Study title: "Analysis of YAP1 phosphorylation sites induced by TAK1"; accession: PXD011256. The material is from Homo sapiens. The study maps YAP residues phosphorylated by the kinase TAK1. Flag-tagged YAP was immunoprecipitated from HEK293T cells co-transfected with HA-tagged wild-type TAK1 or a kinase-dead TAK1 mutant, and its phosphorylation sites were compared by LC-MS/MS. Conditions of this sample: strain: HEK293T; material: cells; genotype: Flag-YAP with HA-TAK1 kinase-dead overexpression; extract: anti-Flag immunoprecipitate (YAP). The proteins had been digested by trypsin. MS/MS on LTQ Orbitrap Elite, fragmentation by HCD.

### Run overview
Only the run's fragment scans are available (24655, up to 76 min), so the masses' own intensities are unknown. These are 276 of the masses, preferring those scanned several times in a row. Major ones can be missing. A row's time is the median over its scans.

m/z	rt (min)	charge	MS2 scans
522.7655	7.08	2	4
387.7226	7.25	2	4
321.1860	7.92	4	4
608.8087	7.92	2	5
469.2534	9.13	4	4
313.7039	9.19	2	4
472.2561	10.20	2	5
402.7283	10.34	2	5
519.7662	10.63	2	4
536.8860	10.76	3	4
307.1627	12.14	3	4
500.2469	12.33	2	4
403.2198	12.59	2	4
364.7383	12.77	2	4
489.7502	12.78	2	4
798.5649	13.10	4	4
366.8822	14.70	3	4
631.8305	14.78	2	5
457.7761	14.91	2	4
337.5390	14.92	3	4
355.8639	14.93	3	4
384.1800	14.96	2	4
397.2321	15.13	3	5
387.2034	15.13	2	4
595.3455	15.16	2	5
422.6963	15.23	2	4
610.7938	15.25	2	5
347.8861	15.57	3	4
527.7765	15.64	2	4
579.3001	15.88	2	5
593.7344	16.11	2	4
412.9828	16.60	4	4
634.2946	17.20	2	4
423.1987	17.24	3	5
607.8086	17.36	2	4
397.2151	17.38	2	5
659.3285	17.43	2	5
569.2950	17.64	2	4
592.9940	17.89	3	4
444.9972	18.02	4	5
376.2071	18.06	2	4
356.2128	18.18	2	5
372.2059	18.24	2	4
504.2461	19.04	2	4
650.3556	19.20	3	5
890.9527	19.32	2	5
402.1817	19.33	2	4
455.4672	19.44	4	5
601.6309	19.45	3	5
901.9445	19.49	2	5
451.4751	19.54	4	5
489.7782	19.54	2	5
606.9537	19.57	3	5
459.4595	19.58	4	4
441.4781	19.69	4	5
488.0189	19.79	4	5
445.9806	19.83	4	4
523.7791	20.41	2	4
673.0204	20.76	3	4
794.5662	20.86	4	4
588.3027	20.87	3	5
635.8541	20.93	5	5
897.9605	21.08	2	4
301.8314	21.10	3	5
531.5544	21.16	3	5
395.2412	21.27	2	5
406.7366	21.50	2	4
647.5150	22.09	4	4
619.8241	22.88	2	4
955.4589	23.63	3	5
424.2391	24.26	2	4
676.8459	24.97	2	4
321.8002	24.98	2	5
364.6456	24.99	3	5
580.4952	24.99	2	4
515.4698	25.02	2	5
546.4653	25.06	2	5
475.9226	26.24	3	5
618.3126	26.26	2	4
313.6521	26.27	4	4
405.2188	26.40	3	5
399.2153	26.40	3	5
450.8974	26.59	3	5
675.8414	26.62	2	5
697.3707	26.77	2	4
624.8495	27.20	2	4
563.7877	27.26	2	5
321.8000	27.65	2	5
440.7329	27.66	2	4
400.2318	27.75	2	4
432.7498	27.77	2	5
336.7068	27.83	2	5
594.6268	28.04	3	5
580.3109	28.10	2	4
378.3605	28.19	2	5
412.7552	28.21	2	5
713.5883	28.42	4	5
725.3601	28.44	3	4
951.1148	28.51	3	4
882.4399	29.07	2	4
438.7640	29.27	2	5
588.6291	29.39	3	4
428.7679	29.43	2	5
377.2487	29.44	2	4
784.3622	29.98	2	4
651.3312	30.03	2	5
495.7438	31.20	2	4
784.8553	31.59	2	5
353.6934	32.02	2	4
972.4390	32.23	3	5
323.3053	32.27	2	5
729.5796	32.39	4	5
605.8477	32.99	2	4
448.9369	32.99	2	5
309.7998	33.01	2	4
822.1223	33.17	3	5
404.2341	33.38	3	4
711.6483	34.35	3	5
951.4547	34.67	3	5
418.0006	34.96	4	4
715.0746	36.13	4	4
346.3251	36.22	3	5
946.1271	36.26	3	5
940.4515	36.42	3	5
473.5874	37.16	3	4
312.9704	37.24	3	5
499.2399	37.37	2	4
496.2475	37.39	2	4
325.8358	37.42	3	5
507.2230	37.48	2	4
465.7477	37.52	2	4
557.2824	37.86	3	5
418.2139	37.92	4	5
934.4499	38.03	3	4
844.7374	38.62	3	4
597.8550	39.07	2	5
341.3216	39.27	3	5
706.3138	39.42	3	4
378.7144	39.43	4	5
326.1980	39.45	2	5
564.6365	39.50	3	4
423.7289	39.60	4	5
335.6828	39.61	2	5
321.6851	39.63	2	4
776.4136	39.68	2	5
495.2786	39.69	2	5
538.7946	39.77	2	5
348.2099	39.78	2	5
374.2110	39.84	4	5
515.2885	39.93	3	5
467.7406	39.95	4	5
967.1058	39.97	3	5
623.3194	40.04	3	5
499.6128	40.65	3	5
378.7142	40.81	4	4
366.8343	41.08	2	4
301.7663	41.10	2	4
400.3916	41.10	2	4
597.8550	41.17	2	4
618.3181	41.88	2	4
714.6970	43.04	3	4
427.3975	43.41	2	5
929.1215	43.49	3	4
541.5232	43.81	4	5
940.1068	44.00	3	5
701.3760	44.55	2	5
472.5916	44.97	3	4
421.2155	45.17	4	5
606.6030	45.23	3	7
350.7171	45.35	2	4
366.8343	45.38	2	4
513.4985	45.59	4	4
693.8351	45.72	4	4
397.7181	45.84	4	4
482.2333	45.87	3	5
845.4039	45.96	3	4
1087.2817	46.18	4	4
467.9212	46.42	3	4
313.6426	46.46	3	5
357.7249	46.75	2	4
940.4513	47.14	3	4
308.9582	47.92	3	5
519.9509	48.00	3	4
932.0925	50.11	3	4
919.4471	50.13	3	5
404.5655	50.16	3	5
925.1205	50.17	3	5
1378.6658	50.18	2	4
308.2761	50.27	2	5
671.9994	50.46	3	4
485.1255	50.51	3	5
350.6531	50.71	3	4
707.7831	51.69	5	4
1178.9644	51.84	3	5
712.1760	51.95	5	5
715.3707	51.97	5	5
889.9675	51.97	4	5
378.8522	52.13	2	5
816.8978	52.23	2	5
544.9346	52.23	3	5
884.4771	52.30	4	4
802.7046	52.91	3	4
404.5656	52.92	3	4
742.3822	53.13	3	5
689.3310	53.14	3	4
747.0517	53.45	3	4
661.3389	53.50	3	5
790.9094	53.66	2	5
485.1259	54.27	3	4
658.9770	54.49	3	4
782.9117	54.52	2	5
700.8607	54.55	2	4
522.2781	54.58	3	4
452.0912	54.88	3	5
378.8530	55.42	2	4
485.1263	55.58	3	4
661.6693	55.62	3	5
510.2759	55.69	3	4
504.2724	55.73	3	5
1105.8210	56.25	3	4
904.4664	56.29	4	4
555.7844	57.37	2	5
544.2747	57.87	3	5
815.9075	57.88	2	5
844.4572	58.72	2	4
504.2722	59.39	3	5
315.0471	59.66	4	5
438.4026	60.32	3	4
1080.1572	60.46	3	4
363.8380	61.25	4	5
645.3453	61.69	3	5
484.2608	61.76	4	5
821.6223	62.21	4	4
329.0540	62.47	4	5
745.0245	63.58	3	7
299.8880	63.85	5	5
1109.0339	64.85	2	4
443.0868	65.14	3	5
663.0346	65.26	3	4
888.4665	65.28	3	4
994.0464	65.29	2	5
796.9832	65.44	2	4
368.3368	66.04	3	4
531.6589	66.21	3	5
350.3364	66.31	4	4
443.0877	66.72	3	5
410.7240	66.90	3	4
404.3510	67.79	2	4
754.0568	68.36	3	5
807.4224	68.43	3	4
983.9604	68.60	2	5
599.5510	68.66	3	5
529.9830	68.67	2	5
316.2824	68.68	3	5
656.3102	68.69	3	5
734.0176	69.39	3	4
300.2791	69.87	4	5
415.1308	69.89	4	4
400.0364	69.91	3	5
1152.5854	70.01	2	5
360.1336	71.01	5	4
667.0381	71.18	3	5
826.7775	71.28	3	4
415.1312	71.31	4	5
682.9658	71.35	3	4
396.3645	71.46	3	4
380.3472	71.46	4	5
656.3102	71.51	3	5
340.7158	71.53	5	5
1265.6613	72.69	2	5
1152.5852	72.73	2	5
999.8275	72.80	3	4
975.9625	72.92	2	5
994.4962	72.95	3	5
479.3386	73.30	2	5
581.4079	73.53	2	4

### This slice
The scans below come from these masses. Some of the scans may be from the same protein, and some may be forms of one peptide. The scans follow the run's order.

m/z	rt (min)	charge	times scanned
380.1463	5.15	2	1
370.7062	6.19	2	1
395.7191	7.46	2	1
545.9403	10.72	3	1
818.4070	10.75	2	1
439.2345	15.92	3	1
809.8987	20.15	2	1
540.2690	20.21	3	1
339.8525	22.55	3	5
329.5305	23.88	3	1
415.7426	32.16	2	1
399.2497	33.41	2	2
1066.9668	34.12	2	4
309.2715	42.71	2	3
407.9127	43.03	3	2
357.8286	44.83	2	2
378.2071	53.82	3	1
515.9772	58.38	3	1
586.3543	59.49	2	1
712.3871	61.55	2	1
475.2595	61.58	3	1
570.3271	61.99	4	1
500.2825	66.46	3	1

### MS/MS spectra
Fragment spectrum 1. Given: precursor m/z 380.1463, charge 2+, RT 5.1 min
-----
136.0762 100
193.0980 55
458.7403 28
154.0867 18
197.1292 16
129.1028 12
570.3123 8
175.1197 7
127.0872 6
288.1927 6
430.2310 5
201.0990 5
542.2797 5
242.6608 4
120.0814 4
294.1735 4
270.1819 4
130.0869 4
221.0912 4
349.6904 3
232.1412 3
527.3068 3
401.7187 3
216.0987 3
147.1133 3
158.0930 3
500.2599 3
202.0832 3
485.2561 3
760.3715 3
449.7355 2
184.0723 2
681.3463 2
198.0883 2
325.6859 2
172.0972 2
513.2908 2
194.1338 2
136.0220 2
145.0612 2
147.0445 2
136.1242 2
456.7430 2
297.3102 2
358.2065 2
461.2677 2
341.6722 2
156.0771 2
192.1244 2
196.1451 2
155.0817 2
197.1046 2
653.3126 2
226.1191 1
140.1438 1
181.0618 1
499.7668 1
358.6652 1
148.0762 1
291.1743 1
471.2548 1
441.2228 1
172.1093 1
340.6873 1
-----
Proposed sequence: no confident match

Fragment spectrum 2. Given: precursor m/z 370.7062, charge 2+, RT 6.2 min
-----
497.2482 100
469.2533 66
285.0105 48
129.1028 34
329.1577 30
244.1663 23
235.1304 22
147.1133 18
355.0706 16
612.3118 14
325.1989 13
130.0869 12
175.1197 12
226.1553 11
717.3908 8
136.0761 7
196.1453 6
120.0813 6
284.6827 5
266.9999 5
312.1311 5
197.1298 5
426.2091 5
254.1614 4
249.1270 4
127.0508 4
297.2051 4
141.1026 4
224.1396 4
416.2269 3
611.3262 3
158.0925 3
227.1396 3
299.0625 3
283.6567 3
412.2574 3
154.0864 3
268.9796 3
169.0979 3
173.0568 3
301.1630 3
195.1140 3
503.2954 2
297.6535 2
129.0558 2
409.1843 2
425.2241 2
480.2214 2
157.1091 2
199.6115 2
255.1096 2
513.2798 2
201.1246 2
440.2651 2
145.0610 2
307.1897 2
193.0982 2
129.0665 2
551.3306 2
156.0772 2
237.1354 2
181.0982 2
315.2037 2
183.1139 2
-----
Proposed sequence: GDRPAPK (98%)
Source protein: ATPase family AAA domain-containing protein 3B (ATAD3B, Q5T9A4) (or a close relative)
Annotation: 129.1028 -> y1-H2O, 130.0869 -> y1-NH3, 145.0610 -> a2, 147.1133 -> y1, 173.0568 -> b2, 226.1553 -> y2-H2O, 227.1396 -> y2-NH3, 244.1663 -> y2, 249.1270 -> b5++, 284.6827 -> y5++, 297.6535 -> b6++, 301.1630 -> a3, 312.1311 -> b3-NH3, 315.2037 -> y3, 325.1989 -> internal RPA, 329.1577 -> b3, 409.1843 -> b4-NH3, 412.2574 -> y4, 426.2091 -> b4, 469.2533 -> a5, 480.2214 -> b5-NH3, 497.2482 -> b5, 551.3306 -> y5-NH3

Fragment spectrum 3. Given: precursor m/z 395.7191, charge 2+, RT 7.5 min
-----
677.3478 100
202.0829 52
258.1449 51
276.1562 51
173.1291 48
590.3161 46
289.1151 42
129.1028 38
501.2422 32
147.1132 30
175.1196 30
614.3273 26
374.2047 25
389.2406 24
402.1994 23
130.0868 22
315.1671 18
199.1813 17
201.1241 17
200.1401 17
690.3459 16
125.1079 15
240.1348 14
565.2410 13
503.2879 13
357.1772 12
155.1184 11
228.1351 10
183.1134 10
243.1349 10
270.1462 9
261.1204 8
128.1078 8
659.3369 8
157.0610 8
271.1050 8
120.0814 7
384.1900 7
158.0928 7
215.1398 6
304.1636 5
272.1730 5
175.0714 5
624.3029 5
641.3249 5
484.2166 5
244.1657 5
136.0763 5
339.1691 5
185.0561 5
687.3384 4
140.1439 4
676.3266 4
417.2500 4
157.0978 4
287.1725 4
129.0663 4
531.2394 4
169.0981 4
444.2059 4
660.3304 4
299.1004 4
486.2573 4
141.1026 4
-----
Proposed sequence: LSSNIEK (99%)
Source protein: Spermatogenesis-associated serine-rich protein 2 (SPATS2, Q86XZ4) (or a close relative)
Annotation: 129.1028 -> y1-H2O, 130.0868 -> y1-NH3, 147.1132 -> y1, 157.0610 -> internal SS-H2O, 173.1291 -> a2, 175.0714 -> internal SS, 183.1134 -> b2-H2O, 200.1401 -> internal NI-CO, 201.1241 -> b2, 202.0829 -> internal SN, 215.1398 -> internal IE-CO, 228.1351 -> internal NI, 243.1349 -> internal IE, 258.1449 -> y2-H2O, 270.1462 -> b3-H2O, 271.1050 -> internal SSN-H2O, 276.1562 -> y2, 289.1151 -> internal SSN, 315.1671 -> internal SNI, 339.1691 -> internal NIE-H2O, 357.1772 -> internal NIE, 374.2047 -> a4, 384.1900 -> b4-H2O, 389.2406 -> y3, 402.1994 -> b4, 486.2573 -> y4-NH3, 503.2879 -> y4, 590.3161 -> y5, 659.3369 -> y6-H2O, 677.3478 -> y6

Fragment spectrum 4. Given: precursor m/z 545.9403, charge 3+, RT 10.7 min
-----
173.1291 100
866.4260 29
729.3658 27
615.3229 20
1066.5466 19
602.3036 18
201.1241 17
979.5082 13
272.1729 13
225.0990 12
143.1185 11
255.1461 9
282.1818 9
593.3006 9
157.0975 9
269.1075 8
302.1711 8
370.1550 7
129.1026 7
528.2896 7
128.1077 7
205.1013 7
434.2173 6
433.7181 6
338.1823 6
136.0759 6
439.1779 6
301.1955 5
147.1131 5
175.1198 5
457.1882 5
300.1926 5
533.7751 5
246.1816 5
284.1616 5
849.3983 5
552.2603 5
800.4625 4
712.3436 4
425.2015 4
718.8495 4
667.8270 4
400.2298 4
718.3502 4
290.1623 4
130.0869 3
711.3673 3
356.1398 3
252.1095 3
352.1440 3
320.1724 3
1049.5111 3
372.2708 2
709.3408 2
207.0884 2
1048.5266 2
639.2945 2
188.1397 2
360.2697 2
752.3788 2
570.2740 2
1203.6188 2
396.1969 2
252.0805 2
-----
Proposed sequence: SLTMHSIHNSQQPR (99%)
Source protein: Spermatogenesis-associated serine-rich protein 2 (SPATS2, Q86XZ4)
Annotation: 173.1291 -> a2, 175.1198 -> y1, 201.1241 -> b2, 207.0884 -> internal HS-H2O, 225.0990 -> internal HS, 252.1095 -> internal HN, 255.1461 -> y2-NH3, 269.1075 -> internal MH, 272.1729 -> y2, 284.1616 -> b3-H2O, 302.1711 -> b3, 320.1724 -> internal HSI-H2O, 338.1823 -> internal HSI, 352.1440 -> internal TMH-H2O, 356.1398 -> internal MHS, 370.1550 -> internal TMH, 400.2298 -> y3, 425.2015 -> y7-NH3++, 433.7181 -> y7++, 434.2173 -> y7++ iso1, 457.1882 -> internal TMHS, 528.2896 -> y4, 533.7751 -> y9++, 552.2603 -> b5-H2O, 570.2740 -> b5, 593.3006 -> y10-H2O++, 602.3036 -> y10++, 615.3229 -> y5, 639.2945 -> b6-H2O, 667.8270 -> y11++, 709.3408 -> y12-H2O++, 712.3436 -> y6-NH3, 718.3502 -> y12++, 718.8495 -> y12++ iso1, 729.3658 -> y6, 752.3788 -> b7-H2O, 849.3983 -> y7-NH3, 866.4260 -> y7, 979.5082 -> y8, 1048.5266 -> y9-H2O, 1049.5111 -> y9-NH3, 1066.5466 -> y9, 1203.6188 -> y10

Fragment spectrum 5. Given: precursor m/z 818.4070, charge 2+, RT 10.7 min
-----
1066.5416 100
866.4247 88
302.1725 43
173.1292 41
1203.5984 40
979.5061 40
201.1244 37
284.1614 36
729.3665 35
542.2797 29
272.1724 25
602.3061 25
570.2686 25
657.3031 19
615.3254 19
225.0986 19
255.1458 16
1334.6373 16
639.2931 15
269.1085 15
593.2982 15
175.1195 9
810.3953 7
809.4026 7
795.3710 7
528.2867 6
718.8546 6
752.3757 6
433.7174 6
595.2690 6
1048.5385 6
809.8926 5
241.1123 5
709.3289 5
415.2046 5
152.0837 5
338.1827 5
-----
Same neutral mass as scan 4, in a different charge state and at about the same time. The peaks in common include that scan's y5, y6, y7, y7++, y8, y9, y10 and y10++.
Proposed sequence: SLTMHSIHNSQQPR (99%)
Source protein: Spermatogenesis-associated serine-rich protein 2 (SPATS2, Q86XZ4)
Annotation: 173.1292 -> a2, 175.1195 -> y1, 201.1244 -> b2, 225.0986 -> internal HS, 241.1123 -> internal MH-CO, 255.1458 -> y2-NH3, 269.1085 -> internal MH, 272.1724 -> y2, 284.1614 -> b3-H2O, 302.1725 -> b3, 338.1827 -> internal HSI, 415.2046 -> b4-H2O, 433.7174 -> y7++, 528.2867 -> y4, 542.2797 -> a5, 570.2686 -> b5, 593.2982 -> y10-H2O++, 602.3061 -> y10++, 615.3254 -> y5, 639.2931 -> b6-H2O, 657.3031 -> b6, 729.3665 -> y6, 752.3757 -> b7-H2O, 809.4026 -> prec-H2O++, 809.8926 -> prec-NH3++, 810.3953 -> prec-NH3++ iso1, 866.4247 -> y7, 979.5061 -> y8, 1048.5385 -> y9-H2O, 1066.5416 -> y9, 1203.5984 -> y10, 1334.6373 -> y11

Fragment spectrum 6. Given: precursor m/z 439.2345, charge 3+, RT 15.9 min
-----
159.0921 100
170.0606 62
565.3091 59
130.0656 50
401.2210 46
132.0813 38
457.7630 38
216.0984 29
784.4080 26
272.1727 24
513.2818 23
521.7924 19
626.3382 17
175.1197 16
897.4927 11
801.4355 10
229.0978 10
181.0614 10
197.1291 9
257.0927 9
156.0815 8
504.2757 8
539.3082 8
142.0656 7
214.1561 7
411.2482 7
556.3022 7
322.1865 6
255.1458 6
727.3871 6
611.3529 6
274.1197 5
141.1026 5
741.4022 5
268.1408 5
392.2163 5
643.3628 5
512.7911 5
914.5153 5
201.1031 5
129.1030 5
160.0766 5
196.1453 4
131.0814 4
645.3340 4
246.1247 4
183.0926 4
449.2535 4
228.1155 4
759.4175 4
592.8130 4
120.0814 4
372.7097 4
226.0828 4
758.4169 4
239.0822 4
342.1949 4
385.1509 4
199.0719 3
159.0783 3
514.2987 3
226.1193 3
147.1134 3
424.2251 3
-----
Proposed sequence: WSQLGTSQRPR (99%)
Source protein: Sentrin-specific protease 3 (SENP3, Q9H4L4)
Annotation: 131.0814 -> internal GT-CO, 159.0783 -> internal GT, 159.0921 -> imm W, 175.1197 -> y1, 216.0984 -> internal SQ, 246.1247 -> a2, 255.1458 -> y2-NH3, 272.1727 -> y2, 274.1197 -> b2, 322.1865 -> y5++, 372.7097 -> y6++, 385.1509 -> b3-NH3, 392.2163 -> y7-H2O++, 401.2210 -> y7++, 411.2482 -> y3-NH3, 449.2535 -> y8-NH3++, 457.7630 -> y8++, 512.7911 -> y9-H2O++, 513.2818 -> y9-NH3++, 521.7924 -> y9++, 539.3082 -> y4-NH3, 556.3022 -> y10-H2O++, 565.3091 -> y10++, 626.3382 -> y5-NH3, 643.3628 -> y5, 727.3871 -> y6-NH3, 784.4080 -> y7-NH3, 801.4355 -> y7, 897.4927 -> y8-NH3, 914.5153 -> y8

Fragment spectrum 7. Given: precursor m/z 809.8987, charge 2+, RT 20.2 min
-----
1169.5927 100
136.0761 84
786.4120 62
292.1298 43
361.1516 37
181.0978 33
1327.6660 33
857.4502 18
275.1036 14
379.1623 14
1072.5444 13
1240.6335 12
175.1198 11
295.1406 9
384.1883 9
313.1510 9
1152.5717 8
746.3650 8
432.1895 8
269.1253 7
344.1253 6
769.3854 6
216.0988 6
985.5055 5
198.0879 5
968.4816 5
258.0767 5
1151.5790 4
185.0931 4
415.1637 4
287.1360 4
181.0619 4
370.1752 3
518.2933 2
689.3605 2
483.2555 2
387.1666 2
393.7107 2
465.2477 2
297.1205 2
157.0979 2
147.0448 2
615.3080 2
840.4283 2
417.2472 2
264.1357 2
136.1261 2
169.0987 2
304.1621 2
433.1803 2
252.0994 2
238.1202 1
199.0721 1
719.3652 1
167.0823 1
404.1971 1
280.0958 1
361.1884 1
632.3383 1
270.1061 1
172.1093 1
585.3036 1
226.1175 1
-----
Proposed sequence: YQSAPSQAPGNTIER (99%)
Source protein: Spermatogenesis-associated serine-rich protein 2 (SPATS2, Q86XZ4)
Annotation: 136.0761 -> imm Y, 157.0979 -> internal PS-CO, 167.0823 -> internal PS-H2O, 169.0987 -> internal AP, 175.1198 -> y1, 185.0931 -> internal PS, 198.0879 -> internal QS-H2O, 216.0988 -> internal QS, 226.1175 -> internal APG, 264.1357 -> a2, 269.1253 -> internal PGN, 275.1036 -> b2-NH3, 287.1360 -> y2-NH3, 292.1298 -> b2, 295.1406 -> internal PSQ-H2O, 304.1621 -> y2, 313.1510 -> internal PSQ, 361.1516 -> b3-H2O, 370.1752 -> internal PGNT, 379.1623 -> b3, 384.1883 -> internal QSAP, 393.7107 -> y7++, 417.2472 -> y3, 432.1895 -> b4-H2O, 483.2555 -> internal PGNTI, 518.2933 -> y4, 585.3036 -> y11++, 615.3080 -> y5-NH3, 632.3383 -> y5, 689.3605 -> y6, 719.3652 -> y14-H2O++, 769.3854 -> y7-NH3, 786.4120 -> y7, 840.4283 -> y8-NH3, 857.4502 -> y8, 968.4816 -> y9-NH3, 985.5055 -> y9, 1072.5444 -> y10, 1151.5790 -> y11-H2O, 1152.5717 -> y11-NH3, 1169.5927 -> y11, 1240.6335 -> y12, 1327.6660 -> y13

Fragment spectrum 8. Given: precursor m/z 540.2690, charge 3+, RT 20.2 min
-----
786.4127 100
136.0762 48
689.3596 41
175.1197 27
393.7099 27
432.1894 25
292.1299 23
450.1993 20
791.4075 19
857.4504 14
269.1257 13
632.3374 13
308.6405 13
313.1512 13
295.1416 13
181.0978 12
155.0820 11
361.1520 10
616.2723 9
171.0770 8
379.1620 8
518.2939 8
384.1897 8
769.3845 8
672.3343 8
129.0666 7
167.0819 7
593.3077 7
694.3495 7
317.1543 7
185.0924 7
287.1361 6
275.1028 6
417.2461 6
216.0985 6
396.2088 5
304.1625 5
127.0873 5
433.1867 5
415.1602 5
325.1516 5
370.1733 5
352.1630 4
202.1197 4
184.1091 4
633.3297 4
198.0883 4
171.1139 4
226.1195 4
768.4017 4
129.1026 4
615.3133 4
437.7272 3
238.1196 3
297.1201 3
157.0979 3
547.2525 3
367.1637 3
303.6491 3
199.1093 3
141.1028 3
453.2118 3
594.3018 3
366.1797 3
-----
Same neutral mass as scan 7, at another charge and at about the same time. Shared peaks include that scan's y2, y3, y4, y5, y6, y7, y7++ and y8.
Proposed sequence: YQSAPSQAPGNTIER (99%)
Source protein: Spermatogenesis-associated serine-rich protein 2 (SPATS2, Q86XZ4)
Annotation: 127.0873 -> internal PG-CO, 136.0762 -> imm Y, 155.0820 -> internal PG, 157.0979 -> internal PS-CO, 167.0819 -> internal PS-H2O, 175.1197 -> y1, 185.0924 -> internal PS, 198.0883 -> internal QS-H2O, 216.0985 -> internal QS, 226.1195 -> internal APG, 269.1257 -> internal PGN, 275.1028 -> b2-NH3, 287.1361 -> y2-NH3, 292.1299 -> b2, 295.1416 -> internal PSQ-H2O, 304.1625 -> y2, 313.1512 -> internal PSQ, 361.1520 -> b3-H2O, 370.1733 -> internal PGNT, 379.1620 -> b3, 384.1897 -> internal QSAP, 393.7099 -> y7++, 417.2461 -> y3, 432.1894 -> b4-H2O, 450.1993 -> b4, 518.2939 -> y4, 547.2525 -> b5, 615.3133 -> y5-NH3, 616.2723 -> b6-H2O, 632.3374 -> y5, 672.3343 -> y6-NH3, 689.3596 -> y6, 768.4017 -> y7-H2O, 769.3845 -> y7-NH3, 786.4127 -> y7, 857.4504 -> y8

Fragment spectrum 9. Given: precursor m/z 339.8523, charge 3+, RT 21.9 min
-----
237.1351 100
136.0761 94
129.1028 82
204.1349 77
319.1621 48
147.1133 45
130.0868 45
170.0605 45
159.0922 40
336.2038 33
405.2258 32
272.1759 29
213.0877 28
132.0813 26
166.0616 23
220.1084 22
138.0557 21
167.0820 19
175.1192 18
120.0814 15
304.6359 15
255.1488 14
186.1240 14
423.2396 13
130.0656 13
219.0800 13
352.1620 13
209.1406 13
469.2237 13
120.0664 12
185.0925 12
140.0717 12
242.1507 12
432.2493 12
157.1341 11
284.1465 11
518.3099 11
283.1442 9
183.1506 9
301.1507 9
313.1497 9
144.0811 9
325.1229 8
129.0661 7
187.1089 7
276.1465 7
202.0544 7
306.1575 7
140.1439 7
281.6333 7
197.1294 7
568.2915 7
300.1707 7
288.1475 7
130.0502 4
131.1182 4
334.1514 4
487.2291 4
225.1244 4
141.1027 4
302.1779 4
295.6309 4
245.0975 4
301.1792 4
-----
Proposed sequence: VHVSYLDGK (99%)
Source protein: TAF6-like RNA polymerase II p300/CBP-associated factor-associated factor 65 kDa subunit 6L (TAF6L, Q9Y6J9)
Annotation: 129.1028 -> y1-H2O, 130.0868 -> y1-NH3, 136.0761 -> imm Y, 147.1133 -> y1, 186.1240 -> y2-H2O, 187.1089 -> y2-NH3, 204.1349 -> y2, 209.1406 -> a2, 237.1351 -> b2, 301.1507 -> y3-H2O, 319.1621 -> y3, 336.2038 -> b3, 405.2258 -> b4-H2O, 423.2396 -> b4, 432.2493 -> y4, 487.2291 -> internal HVSY, 568.2915 -> b5-H2O

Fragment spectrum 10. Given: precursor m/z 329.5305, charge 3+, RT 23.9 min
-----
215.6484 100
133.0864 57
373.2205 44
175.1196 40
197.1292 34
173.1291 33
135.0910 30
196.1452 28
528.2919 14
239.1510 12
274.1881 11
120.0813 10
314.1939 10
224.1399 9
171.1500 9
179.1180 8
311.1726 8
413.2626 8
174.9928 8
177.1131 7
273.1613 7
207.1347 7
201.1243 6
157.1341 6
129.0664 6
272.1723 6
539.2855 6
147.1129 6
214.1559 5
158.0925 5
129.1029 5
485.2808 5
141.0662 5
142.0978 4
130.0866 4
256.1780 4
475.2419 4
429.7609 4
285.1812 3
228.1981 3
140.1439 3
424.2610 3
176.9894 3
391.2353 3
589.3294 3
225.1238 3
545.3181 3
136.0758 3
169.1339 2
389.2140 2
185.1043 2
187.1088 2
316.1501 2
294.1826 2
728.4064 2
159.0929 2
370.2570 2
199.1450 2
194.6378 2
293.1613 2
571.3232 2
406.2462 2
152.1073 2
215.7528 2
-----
Proposed sequence: QLSLDVRR (99%)
Source protein: Suppressor of SWI4 1 homolog (PPAN, Q9NQ55)
Annotation: 158.0925 -> y1-NH3, 173.1291 -> internal LS-CO, 175.1196 -> y1, 201.1243 -> internal LS, 207.1347 -> y3-NH3++, 214.1559 -> a2, 215.6484 -> y3++, 224.1399 -> b2-H2O, 225.1238 -> b2-NH3, 256.1780 -> internal VR, 273.1613 -> y4++, 311.1726 -> b3-H2O, 314.1939 -> y2-NH3, 316.1501 -> internal SLD, 373.2205 -> y6++, 413.2626 -> y3-NH3, 424.2610 -> b4-H2O, 429.7609 -> y7++, 528.2919 -> y4-NH3, 539.2855 -> b5-H2O, 545.3181 -> y4, 728.4064 -> y6-NH3

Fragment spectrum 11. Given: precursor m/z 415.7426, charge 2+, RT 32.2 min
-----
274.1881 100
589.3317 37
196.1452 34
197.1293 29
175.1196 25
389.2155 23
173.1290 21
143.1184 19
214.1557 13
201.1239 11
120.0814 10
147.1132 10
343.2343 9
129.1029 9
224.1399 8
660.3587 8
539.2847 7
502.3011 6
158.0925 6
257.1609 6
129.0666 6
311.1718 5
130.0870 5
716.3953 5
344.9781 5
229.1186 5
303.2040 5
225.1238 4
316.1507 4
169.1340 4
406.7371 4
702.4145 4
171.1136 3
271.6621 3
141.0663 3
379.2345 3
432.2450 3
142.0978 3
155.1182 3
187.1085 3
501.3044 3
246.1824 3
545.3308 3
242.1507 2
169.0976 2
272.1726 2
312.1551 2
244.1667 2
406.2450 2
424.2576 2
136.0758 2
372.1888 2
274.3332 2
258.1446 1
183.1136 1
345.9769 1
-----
Proposed sequence: QLSLDVR (99%)
Source protein: Suppressor of SWI4 1 homolog (PPAN, Q9NQ55)
Annotation: 158.0925 -> y1-NH3, 173.1290 -> internal LS-CO, 175.1196 -> y1, 183.1136 -> internal LS-H2O, 201.1239 -> internal LS, 214.1557 -> a2, 224.1399 -> b2-H2O, 225.1238 -> b2-NH3, 229.1186 -> internal LD, 242.1507 -> b2, 257.1609 -> y2-NH3, 274.1881 -> y2, 311.1718 -> b3-H2O, 312.1551 -> b3-NH3, 316.1507 -> internal SLD, 372.1888 -> y3-NH3, 389.2155 -> y3, 406.7371 -> prec-H2O++, 424.2576 -> b4-H2O, 502.3011 -> y4, 539.2847 -> b5-H2O, 589.3317 -> y5, 702.4145 -> y6

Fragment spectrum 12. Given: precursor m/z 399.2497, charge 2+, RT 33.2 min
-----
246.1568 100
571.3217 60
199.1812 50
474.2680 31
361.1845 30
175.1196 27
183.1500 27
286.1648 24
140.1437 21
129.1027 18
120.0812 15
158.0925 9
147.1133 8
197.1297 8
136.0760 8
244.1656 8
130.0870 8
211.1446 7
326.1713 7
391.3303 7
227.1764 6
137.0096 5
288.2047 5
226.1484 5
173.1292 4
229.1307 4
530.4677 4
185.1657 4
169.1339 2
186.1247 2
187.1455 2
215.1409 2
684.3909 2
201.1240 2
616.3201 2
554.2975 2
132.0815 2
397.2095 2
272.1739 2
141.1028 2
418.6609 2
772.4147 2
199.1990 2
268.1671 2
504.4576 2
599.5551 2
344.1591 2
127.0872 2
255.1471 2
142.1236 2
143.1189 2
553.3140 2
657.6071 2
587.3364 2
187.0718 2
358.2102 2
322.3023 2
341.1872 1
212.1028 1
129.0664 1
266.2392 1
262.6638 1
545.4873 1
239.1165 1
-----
Proposed sequence: LLPLDAR (99%)
Source protein: ATPase family gene 2 protein homolog B (AFG2B, Q9BVQ7)
Annotation: 158.0925 -> y1-NH3, 175.1196 -> y1, 183.1500 -> internal LP-CO, 187.0718 -> internal DA, 199.1812 -> a2, 211.1446 -> internal LP, 227.1764 -> b2, 229.1307 -> y2-NH3, 246.1568 -> y2, 286.1648 -> y5++, 326.1713 -> internal PLD, 344.1591 -> y3-NH3, 361.1845 -> y3, 397.2095 -> internal PLDA, 474.2680 -> y4, 553.3140 -> y5-H2O, 554.2975 -> y5-NH3, 571.3217 -> y5

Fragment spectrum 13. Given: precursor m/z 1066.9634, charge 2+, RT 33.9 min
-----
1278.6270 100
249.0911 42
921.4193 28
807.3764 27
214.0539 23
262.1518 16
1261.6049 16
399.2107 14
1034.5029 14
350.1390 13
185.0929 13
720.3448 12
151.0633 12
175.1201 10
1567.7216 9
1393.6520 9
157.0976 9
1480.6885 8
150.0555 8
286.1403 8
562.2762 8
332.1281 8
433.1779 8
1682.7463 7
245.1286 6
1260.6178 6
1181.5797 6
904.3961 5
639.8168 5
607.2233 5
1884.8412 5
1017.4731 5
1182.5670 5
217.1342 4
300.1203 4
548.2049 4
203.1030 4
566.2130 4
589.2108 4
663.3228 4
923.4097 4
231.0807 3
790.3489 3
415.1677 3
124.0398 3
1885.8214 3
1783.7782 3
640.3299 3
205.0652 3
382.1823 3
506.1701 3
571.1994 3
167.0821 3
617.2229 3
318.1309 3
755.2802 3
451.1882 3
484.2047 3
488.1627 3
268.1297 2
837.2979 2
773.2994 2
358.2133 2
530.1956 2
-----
Proposed sequence: unidentified
Part of the spectrum fits: TM(ox)TTNSSDPFLNSGTYHSR (2+), giving 175.1201 -> y1, 249.0911 -> b2, 262.1518 -> y2, 350.1390 -> b3, 399.2107 -> y3, 451.1882 -> b4, 562.2762 -> y4, 663.3228 -> y5, 720.3448 -> y6, 807.3764 -> y7, 921.4193 -> y8, 1034.5029 -> y9, 1278.6270 -> y11, 1393.6520 -> y12, 1480.6885 -> y13, 1567.7216 -> y14

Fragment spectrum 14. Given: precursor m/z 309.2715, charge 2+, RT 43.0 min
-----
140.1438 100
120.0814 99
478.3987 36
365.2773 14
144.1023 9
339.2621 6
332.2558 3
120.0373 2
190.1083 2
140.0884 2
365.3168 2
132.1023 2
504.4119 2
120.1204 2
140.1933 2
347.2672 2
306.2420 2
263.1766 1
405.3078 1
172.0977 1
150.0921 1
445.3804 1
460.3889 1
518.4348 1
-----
Proposed sequence: no confident match

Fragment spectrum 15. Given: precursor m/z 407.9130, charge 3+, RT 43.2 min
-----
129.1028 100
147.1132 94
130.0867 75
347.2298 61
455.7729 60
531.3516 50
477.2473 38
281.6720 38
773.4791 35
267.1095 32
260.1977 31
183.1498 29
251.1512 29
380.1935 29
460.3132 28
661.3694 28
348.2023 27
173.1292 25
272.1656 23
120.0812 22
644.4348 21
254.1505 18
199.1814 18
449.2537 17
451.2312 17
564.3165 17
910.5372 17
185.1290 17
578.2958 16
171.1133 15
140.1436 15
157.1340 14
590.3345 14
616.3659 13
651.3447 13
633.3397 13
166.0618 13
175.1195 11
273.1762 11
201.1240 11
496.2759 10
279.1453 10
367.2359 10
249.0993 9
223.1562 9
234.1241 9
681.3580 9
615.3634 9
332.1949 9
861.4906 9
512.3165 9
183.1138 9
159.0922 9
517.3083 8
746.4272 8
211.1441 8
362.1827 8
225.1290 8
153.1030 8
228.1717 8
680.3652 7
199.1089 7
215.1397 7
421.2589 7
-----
Proposed sequence: TPLHEIALSIK (99%)
Source protein: ATP-dependent RNA helicase A (DHX9, Q08211)
Annotation: 129.1028 -> y1-H2O, 130.0867 -> y1-NH3, 147.1132 -> y1, 157.1340 -> internal IA-CO, 171.1133 -> a2, 173.1292 -> internal LS-CO, 183.1138 -> internal LS-H2O, 183.1498 -> internal PL-CO, 185.1290 -> internal IA, 199.1089 -> b2, 201.1240 -> internal LS, 211.1441 -> internal PL, 223.1562 -> internal LH-CO, 225.1290 -> b4++, 249.0993 -> internal HE-H2O, 251.1512 -> internal LH, 260.1977 -> y2, 267.1095 -> internal HE, 347.2298 -> y3, 348.2023 -> internal PLH, 362.1827 -> internal LHE-H2O, 380.1935 -> internal LHE, 421.2589 -> a4, 449.2537 -> b4, 451.2312 -> internal HEIA, 455.7729 -> y8++, 460.3132 -> y4, 477.2473 -> internal PLHE, 512.3165 -> y9++, 531.3516 -> y5, 578.2958 -> b5, 590.3345 -> internal PLHEI, 644.4348 -> y6, 661.3694 -> internal PLHEIA, 773.4791 -> y7, 910.5372 -> y8

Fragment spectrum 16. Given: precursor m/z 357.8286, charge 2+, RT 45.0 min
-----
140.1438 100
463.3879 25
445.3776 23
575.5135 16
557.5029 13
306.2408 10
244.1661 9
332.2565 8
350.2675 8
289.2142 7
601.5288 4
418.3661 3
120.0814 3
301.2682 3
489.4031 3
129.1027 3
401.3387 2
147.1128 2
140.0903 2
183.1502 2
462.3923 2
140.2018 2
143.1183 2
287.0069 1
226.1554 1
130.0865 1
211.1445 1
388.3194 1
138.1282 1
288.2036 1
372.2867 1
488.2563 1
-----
Proposed sequence: unidentified

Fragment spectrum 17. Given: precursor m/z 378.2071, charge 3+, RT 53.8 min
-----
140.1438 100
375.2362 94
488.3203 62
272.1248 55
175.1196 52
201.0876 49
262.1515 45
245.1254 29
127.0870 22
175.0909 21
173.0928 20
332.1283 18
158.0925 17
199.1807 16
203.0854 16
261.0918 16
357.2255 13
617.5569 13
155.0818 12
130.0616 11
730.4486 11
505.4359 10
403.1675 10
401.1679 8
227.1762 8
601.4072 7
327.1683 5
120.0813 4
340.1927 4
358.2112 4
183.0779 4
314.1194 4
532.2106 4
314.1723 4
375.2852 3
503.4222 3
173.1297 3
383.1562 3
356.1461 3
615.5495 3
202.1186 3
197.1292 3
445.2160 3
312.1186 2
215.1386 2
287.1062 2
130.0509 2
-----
Proposed sequence: AEAMEILLSR (99%)
Source protein: Spermatogenesis-associated serine-rich protein 2 (SPATS2, Q86XZ4)
Annotation: 158.0925 -> y1-NH3, 173.0928 -> a2, 175.0909 -> internal AM-CO, 175.1196 -> y1, 183.0779 -> b2-H2O, 199.1807 -> internal IL-CO, 201.0876 -> b2, 203.0854 -> internal AM, 227.1762 -> internal IL, 245.1254 -> y2-NH3, 261.0918 -> internal ME, 262.1515 -> y2, 272.1248 -> b3, 314.1194 -> internal EAM-H2O, 332.1283 -> internal EAM, 357.2255 -> y3-H2O, 358.2112 -> y3-NH3, 375.2362 -> y3, 403.1675 -> b4, 445.2160 -> internal AMEI, 488.3203 -> y4, 532.2106 -> b5, 601.4072 -> y5, 730.4486 -> y6

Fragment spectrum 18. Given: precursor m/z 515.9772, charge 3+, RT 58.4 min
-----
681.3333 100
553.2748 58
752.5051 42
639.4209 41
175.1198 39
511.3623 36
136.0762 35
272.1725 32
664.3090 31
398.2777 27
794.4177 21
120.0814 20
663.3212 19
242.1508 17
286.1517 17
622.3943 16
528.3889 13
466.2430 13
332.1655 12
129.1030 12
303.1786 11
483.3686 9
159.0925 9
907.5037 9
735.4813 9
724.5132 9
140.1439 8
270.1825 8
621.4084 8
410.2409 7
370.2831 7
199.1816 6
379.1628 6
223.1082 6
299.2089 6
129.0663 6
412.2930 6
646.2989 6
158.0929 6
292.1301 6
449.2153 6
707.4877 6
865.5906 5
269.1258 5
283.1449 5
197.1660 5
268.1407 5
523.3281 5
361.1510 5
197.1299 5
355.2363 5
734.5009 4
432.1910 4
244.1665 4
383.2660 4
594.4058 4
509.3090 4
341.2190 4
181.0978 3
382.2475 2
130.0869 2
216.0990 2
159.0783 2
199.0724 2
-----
Proposed sequence: KGLVLQLIQSYQR (99%)
Source protein: Sentrin-specific protease 3 (SENP3, Q9H4L4)
Annotation: 136.0762 -> imm Y, 158.0929 -> y1-NH3, 175.1198 -> y1, 216.0990 -> internal QS, 242.1508 -> internal LQ, 270.1825 -> internal GLV, 286.1517 -> y2-NH3, 292.1301 -> internal YQ, 299.2089 -> b3, 303.1786 -> y2, 332.1655 -> y5-H2O++, 341.2190 -> internal VLQ, 355.2363 -> internal LQL, 361.1510 -> internal QSY-H2O, 370.2831 -> a4, 379.1628 -> internal QSY, 383.2660 -> internal GLVL, 398.2777 -> b4, 449.2153 -> y3-NH3, 466.2430 -> y3, 483.3686 -> a5, 511.3623 -> b5, 553.2748 -> y4, 621.4084 -> b6-H2O, 622.3943 -> b6-NH3, 639.4209 -> b6, 663.3212 -> y5-H2O, 664.3090 -> y5-NH3, 681.3333 -> y5, 724.5132 -> a7, 734.5009 -> b7-H2O, 735.4813 -> b7-NH3, 752.5051 -> b7, 794.4177 -> y6, 865.5906 -> b8, 907.5037 -> y7

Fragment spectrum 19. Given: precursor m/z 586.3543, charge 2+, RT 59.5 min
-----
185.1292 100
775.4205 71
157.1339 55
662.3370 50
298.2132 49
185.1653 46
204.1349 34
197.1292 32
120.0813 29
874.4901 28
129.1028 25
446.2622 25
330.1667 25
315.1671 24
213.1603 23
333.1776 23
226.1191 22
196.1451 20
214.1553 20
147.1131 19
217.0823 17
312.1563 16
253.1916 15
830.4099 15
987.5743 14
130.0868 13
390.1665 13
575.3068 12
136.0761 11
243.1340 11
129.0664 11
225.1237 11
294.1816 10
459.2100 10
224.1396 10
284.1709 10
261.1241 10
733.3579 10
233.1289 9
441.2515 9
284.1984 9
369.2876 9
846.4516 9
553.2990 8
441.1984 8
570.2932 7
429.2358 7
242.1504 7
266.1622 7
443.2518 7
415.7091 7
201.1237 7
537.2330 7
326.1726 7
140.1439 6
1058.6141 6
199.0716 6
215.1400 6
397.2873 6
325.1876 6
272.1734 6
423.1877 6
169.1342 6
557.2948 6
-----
Proposed sequence: LALVISELEGK (99%)
Source protein: Tripartite motif-containing protein 26 (TRIM26, Q12899)
Annotation: 129.1028 -> y1-H2O, 130.0868 -> y1-NH3, 147.1131 -> y1, 157.1339 -> a2, 185.1292 -> b2, 185.1653 -> internal LV-CO, 199.0716 -> internal SE-H2O, 201.1237 -> internal IS, 204.1349 -> y2, 213.1603 -> internal LV, 215.1400 -> internal EL-CO, 217.0823 -> internal SE, 225.1237 -> internal EL-H2O, 243.1340 -> internal EL, 284.1984 -> internal ALV, 298.2132 -> b3, 312.1563 -> internal ISE-H2O, 315.1671 -> y3-H2O, 330.1667 -> internal ISE, 333.1776 -> y3, 429.2358 -> y4-NH3, 443.2518 -> internal ISEL, 446.2622 -> y4, 459.2100 -> internal SELE, 557.2948 -> y5-H2O, 575.3068 -> y5, 662.3370 -> y6, 775.4205 -> y7, 874.4901 -> y8, 987.5743 -> y9, 1058.6141 -> y10

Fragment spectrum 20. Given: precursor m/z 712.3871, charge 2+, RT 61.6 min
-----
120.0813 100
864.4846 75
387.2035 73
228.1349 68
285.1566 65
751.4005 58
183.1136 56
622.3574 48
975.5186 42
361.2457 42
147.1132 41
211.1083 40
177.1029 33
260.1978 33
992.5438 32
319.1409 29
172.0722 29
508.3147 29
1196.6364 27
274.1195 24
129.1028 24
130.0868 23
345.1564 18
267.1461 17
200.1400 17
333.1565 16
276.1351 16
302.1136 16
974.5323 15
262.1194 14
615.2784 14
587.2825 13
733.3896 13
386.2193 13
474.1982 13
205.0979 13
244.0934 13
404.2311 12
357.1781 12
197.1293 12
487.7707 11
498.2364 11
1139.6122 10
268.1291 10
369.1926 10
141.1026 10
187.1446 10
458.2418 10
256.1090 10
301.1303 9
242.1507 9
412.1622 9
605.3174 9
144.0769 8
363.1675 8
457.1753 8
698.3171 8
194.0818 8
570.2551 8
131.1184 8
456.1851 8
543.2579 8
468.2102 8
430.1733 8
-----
Proposed sequence: LNGFQLENFTLK (99%)
Source protein: Insulin-like growth factor 2 mRNA-binding protein 3 (IGF2BP3, O00425)
Annotation: 120.0813 -> imm F, 129.1028 -> y1-H2O, 130.0868 -> y1-NH3, 144.0769 -> internal NG-CO, 147.1132 -> y1, 172.0722 -> internal NG, 177.1029 -> internal GF-CO, 200.1400 -> a2, 205.0979 -> internal GF, 211.1083 -> b2-NH3, 228.1349 -> b2, 242.1507 -> internal QL, 244.0934 -> internal EN, 260.1978 -> y2, 262.1194 -> internal NF, 267.1461 -> b3-H2O, 268.1291 -> b3-NH3, 276.1351 -> internal FQ, 285.1566 -> b3, 319.1409 -> internal NGF, 333.1565 -> internal GFQ, 345.1564 -> internal NFT-H2O, 357.1781 -> internal LEN, 361.2457 -> y3, 363.1675 -> internal NFT, 487.7707 -> y8-H2O++, 508.3147 -> y4, 543.2579 -> b5-NH3, 622.3574 -> y5, 733.3896 -> y6-H2O, 751.4005 -> y6, 864.4846 -> y7, 974.5323 -> y8-H2O, 975.5186 -> y8-NH3, 992.5438 -> y8, 1139.6122 -> y9, 1196.6364 -> y10

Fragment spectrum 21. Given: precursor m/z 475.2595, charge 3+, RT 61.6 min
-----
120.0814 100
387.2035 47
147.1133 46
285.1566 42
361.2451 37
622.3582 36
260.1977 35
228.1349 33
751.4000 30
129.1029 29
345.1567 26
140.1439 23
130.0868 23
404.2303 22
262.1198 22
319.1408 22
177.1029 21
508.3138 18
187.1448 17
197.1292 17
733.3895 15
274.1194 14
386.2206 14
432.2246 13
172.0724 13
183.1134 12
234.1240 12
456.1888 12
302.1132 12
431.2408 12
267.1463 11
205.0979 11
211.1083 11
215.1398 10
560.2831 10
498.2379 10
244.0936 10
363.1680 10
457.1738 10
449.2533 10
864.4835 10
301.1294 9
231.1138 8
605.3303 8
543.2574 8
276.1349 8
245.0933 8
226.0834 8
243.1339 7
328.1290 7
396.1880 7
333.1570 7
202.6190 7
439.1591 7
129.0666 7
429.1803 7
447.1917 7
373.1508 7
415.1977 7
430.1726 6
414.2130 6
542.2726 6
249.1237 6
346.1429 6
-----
Same neutral mass as scan 20, in a different charge state and at about the same time. Shared peaks include that scan's b3, y1, y2, y3, y4, y5, y6 and y7.
Proposed sequence: LNGFQLENFTLK (99%)
Source protein: Insulin-like growth factor 2 mRNA-binding protein 3 (IGF2BP3, O00425)
Annotation: 120.0814 -> imm F, 129.1029 -> y1-H2O, 130.0868 -> y1-NH3, 147.1133 -> y1, 172.0724 -> internal NG, 177.1029 -> internal GF-CO, 187.1448 -> internal TL-CO, 197.1292 -> internal TL-H2O, 205.0979 -> internal GF, 211.1083 -> b2-NH3, 215.1398 -> internal TL, 226.0834 -> internal EN-H2O, 228.1349 -> b2, 231.1138 -> internal FT-H2O, 234.1240 -> internal NF-CO, 243.1339 -> internal LE, 244.0936 -> internal EN, 249.1237 -> internal FT, 260.1977 -> y2, 262.1198 -> internal NF, 267.1463 -> b3-H2O, 276.1349 -> internal FQ, 285.1566 -> b3, 319.1408 -> internal NGF, 333.1570 -> internal GFQ, 345.1567 -> internal NFT-H2O, 361.2451 -> y3, 363.1680 -> internal NFT, 404.2303 -> a4, 414.2130 -> b4-H2O, 415.1977 -> b4-NH3, 432.2246 -> b4, 508.3138 -> y4, 542.2726 -> b5-H2O, 543.2574 -> b5-NH3, 560.2831 -> b5, 605.3303 -> y5-NH3, 622.3582 -> y5, 733.3895 -> y6-H2O, 751.4000 -> y6, 864.4835 -> y7

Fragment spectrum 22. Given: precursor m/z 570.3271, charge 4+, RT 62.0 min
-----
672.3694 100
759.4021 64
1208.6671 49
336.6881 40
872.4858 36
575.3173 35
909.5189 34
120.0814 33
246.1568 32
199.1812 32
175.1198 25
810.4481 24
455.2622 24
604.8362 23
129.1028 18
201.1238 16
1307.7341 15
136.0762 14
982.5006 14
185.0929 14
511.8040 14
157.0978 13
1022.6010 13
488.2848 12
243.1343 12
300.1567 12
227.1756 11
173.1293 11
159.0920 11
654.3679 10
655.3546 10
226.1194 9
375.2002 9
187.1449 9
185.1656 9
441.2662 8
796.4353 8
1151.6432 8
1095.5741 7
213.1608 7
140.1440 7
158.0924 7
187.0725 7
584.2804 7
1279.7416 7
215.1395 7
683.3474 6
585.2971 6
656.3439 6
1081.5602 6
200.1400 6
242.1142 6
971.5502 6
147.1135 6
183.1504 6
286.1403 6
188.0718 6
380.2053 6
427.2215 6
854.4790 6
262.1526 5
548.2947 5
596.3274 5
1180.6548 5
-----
Proposed sequence: LLSRPQDVLEGVVLSPSLEAR (99%)
Source protein: ATPase family AAA domain-containing protein 3B (ATAD3B, Q5T9A4) (or a close relative)
Annotation: 129.1028 -> internal GV-CO, 157.0978 -> internal GV, 158.0924 -> y1-NH3, 173.1293 -> internal LS-CO, 175.1198 -> y1, 185.0929 -> internal SP, 185.1656 -> internal VL-CO, 187.0725 -> internal EG, 199.1812 -> a2, 201.1238 -> internal LS, 213.1608 -> internal VL, 215.1395 -> internal LE-CO, 226.1194 -> internal PQ, 227.1756 -> b2, 243.1343 -> internal LE, 246.1568 -> y2, 286.1403 -> internal EGV, 300.1567 -> internal LEG, 336.6881 -> y6++, 375.2002 -> y3, 380.2053 -> y7++, 427.2215 -> internal PSLE, 455.2622 -> b8++, 488.2848 -> y4, 511.8040 -> b9++, 575.3173 -> y5, 596.3274 -> b11-NH3++, 604.8362 -> b11++, 654.3679 -> b12++, 672.3694 -> y6, 759.4021 -> y7, 810.4481 -> b7, 854.4790 -> y8-H2O, 872.4858 -> y8, 909.5189 -> b8, 971.5502 -> y9, 1022.6010 -> b9, 1151.6432 -> b10, 1208.6671 -> b11, 1279.7416 -> a12, 1307.7341 -> b12

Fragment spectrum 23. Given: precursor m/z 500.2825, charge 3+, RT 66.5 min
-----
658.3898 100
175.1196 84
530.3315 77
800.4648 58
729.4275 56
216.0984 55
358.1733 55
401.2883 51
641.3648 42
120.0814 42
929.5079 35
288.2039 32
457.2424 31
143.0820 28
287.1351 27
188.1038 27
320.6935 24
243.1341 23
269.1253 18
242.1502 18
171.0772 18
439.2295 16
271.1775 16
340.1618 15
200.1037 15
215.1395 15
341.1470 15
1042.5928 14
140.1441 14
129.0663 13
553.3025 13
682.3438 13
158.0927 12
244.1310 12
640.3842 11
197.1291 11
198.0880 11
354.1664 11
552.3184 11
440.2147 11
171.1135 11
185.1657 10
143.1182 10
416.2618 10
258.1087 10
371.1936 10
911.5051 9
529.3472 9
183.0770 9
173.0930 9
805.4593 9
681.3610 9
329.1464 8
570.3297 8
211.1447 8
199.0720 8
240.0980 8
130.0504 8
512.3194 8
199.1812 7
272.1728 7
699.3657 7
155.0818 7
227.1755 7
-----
Proposed sequence: NTAAVLEAAQELLR (99%)
Source protein: ATPase family gene 2 protein homolog B (AFG2B, Q9BVQ7)
Annotation: 143.0820 -> internal AA, 143.1182 -> internal AV-CO, 155.0818 -> internal TA-H2O, 158.0927 -> y1-NH3, 171.1135 -> internal AV, 173.0930 -> internal TA, 175.1196 -> y1, 188.1038 -> a2, 198.0880 -> b2-H2O, 199.0720 -> b2-NH3, 199.1812 -> internal LL-CO, 200.1037 -> internal AQ, 215.1395 -> internal LE-CO, 216.0984 -> b2, 227.1755 -> internal LL, 240.0980 -> internal QE-H2O, 242.1502 -> internal AAV, 243.1341 -> internal LE, 244.1310 -> internal TAA, 258.1087 -> internal QE, 269.1253 -> b3-H2O, 271.1775 -> y2-NH3, 287.1351 -> b3, 288.2039 -> y2, 320.6935 -> y5-H2O++, 329.1464 -> internal AQE, 340.1618 -> b4-H2O, 341.1470 -> b4-NH3, 358.1733 -> b4, 371.1936 -> internal QEL, 401.2883 -> y3, 439.2295 -> b5-H2O, 440.2147 -> b5-NH3, 457.2424 -> b5, 512.3194 -> y4-H2O, 530.3315 -> y4, 552.3184 -> b6-H2O, 553.3025 -> b6-NH3, 570.3297 -> b6, 640.3842 -> y5-H2O, 641.3648 -> y5-NH3, 658.3898 -> y5, 681.3610 -> b7-H2O, 682.3438 -> b7-NH3, 699.3657 -> b7, 729.4275 -> y6, 800.4648 -> y7, 911.5051 -> y8-H2O, 929.5079 -> y8, 1042.5928 -> y9

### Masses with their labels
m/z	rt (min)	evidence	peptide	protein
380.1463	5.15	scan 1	not assigned	-
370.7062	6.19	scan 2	GDRPAPK	ATAD3B (or a close relative)
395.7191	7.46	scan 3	LSSNIEK	SPATS2 (or a close relative)
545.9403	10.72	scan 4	SLTMHSIHNSQQPR	SPATS2
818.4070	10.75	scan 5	SLTMHSIHNSQQPR	SPATS2
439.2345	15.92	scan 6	WSQLGTSQRPR	SENP3
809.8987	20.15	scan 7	YQSAPSQAPGNTIER	SPATS2
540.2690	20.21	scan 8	YQSAPSQAPGNTIER	SPATS2
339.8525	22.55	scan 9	VHVSYLDGK	TAF6L
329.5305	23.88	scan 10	QLSLDVRR	PPAN
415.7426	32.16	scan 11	QLSLDVR	PPAN
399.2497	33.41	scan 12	LLPLDAR	AFG2B
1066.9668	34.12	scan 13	not assigned	-
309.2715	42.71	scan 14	not assigned	-
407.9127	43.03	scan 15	TPLHEIALSIK	DHX9
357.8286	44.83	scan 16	not assigned	-
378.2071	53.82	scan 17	AEAMEILLSR	SPATS2
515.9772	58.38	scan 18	KGLVLQLIQSYQR	SENP3
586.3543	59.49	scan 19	LALVISELEGK	TRIM26
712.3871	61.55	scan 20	LNGFQLENFTLK	IGF2BP3
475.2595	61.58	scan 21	LNGFQLENFTLK	IGF2BP3
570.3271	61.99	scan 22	LLSRPQDVLEGVVLSPSLEAR	ATAD3B (or a close relative)
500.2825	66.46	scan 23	NTAAVLEAAQELLR	AFG2B

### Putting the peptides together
- Scans 2 and 22: 2 peptides of ATPase family AAA domain-containing protein 3B (ATAD3B, Q5T9A4). These scans cover residues 38-44 and 307-327 of its 648 residues. Each could also come from a close relative.
- Scans 3, 4, 5, 7, 8 and 17: 4 peptides of Spermatogenesis-associated serine-rich protein 2 (SPATS2, Q86XZ4). These scans cover residues 190-203, 234-240, 297-306 and 488-502 of its 545 residues. 1 of the peptides could also come from a close relative.
- Scans 6 and 18: 2 peptides of Sentrin-specific protease 3 (SENP3, Q9H4L4). These scans cover residues 102-112 and 357-369 of its 574 residues.
- Scans 10 and 11: 2 peptides of Suppressor of SWI4 1 homolog (PPAN, Q9NQ55). These scans cover residues 45-52 of its 473 residues.
- Scans 12 and 23: 2 peptides of ATPase family gene 2 protein homolog B (AFG2B, Q9BVQ7). These scans cover residues 16-22 and 127-140 of its 753 residues.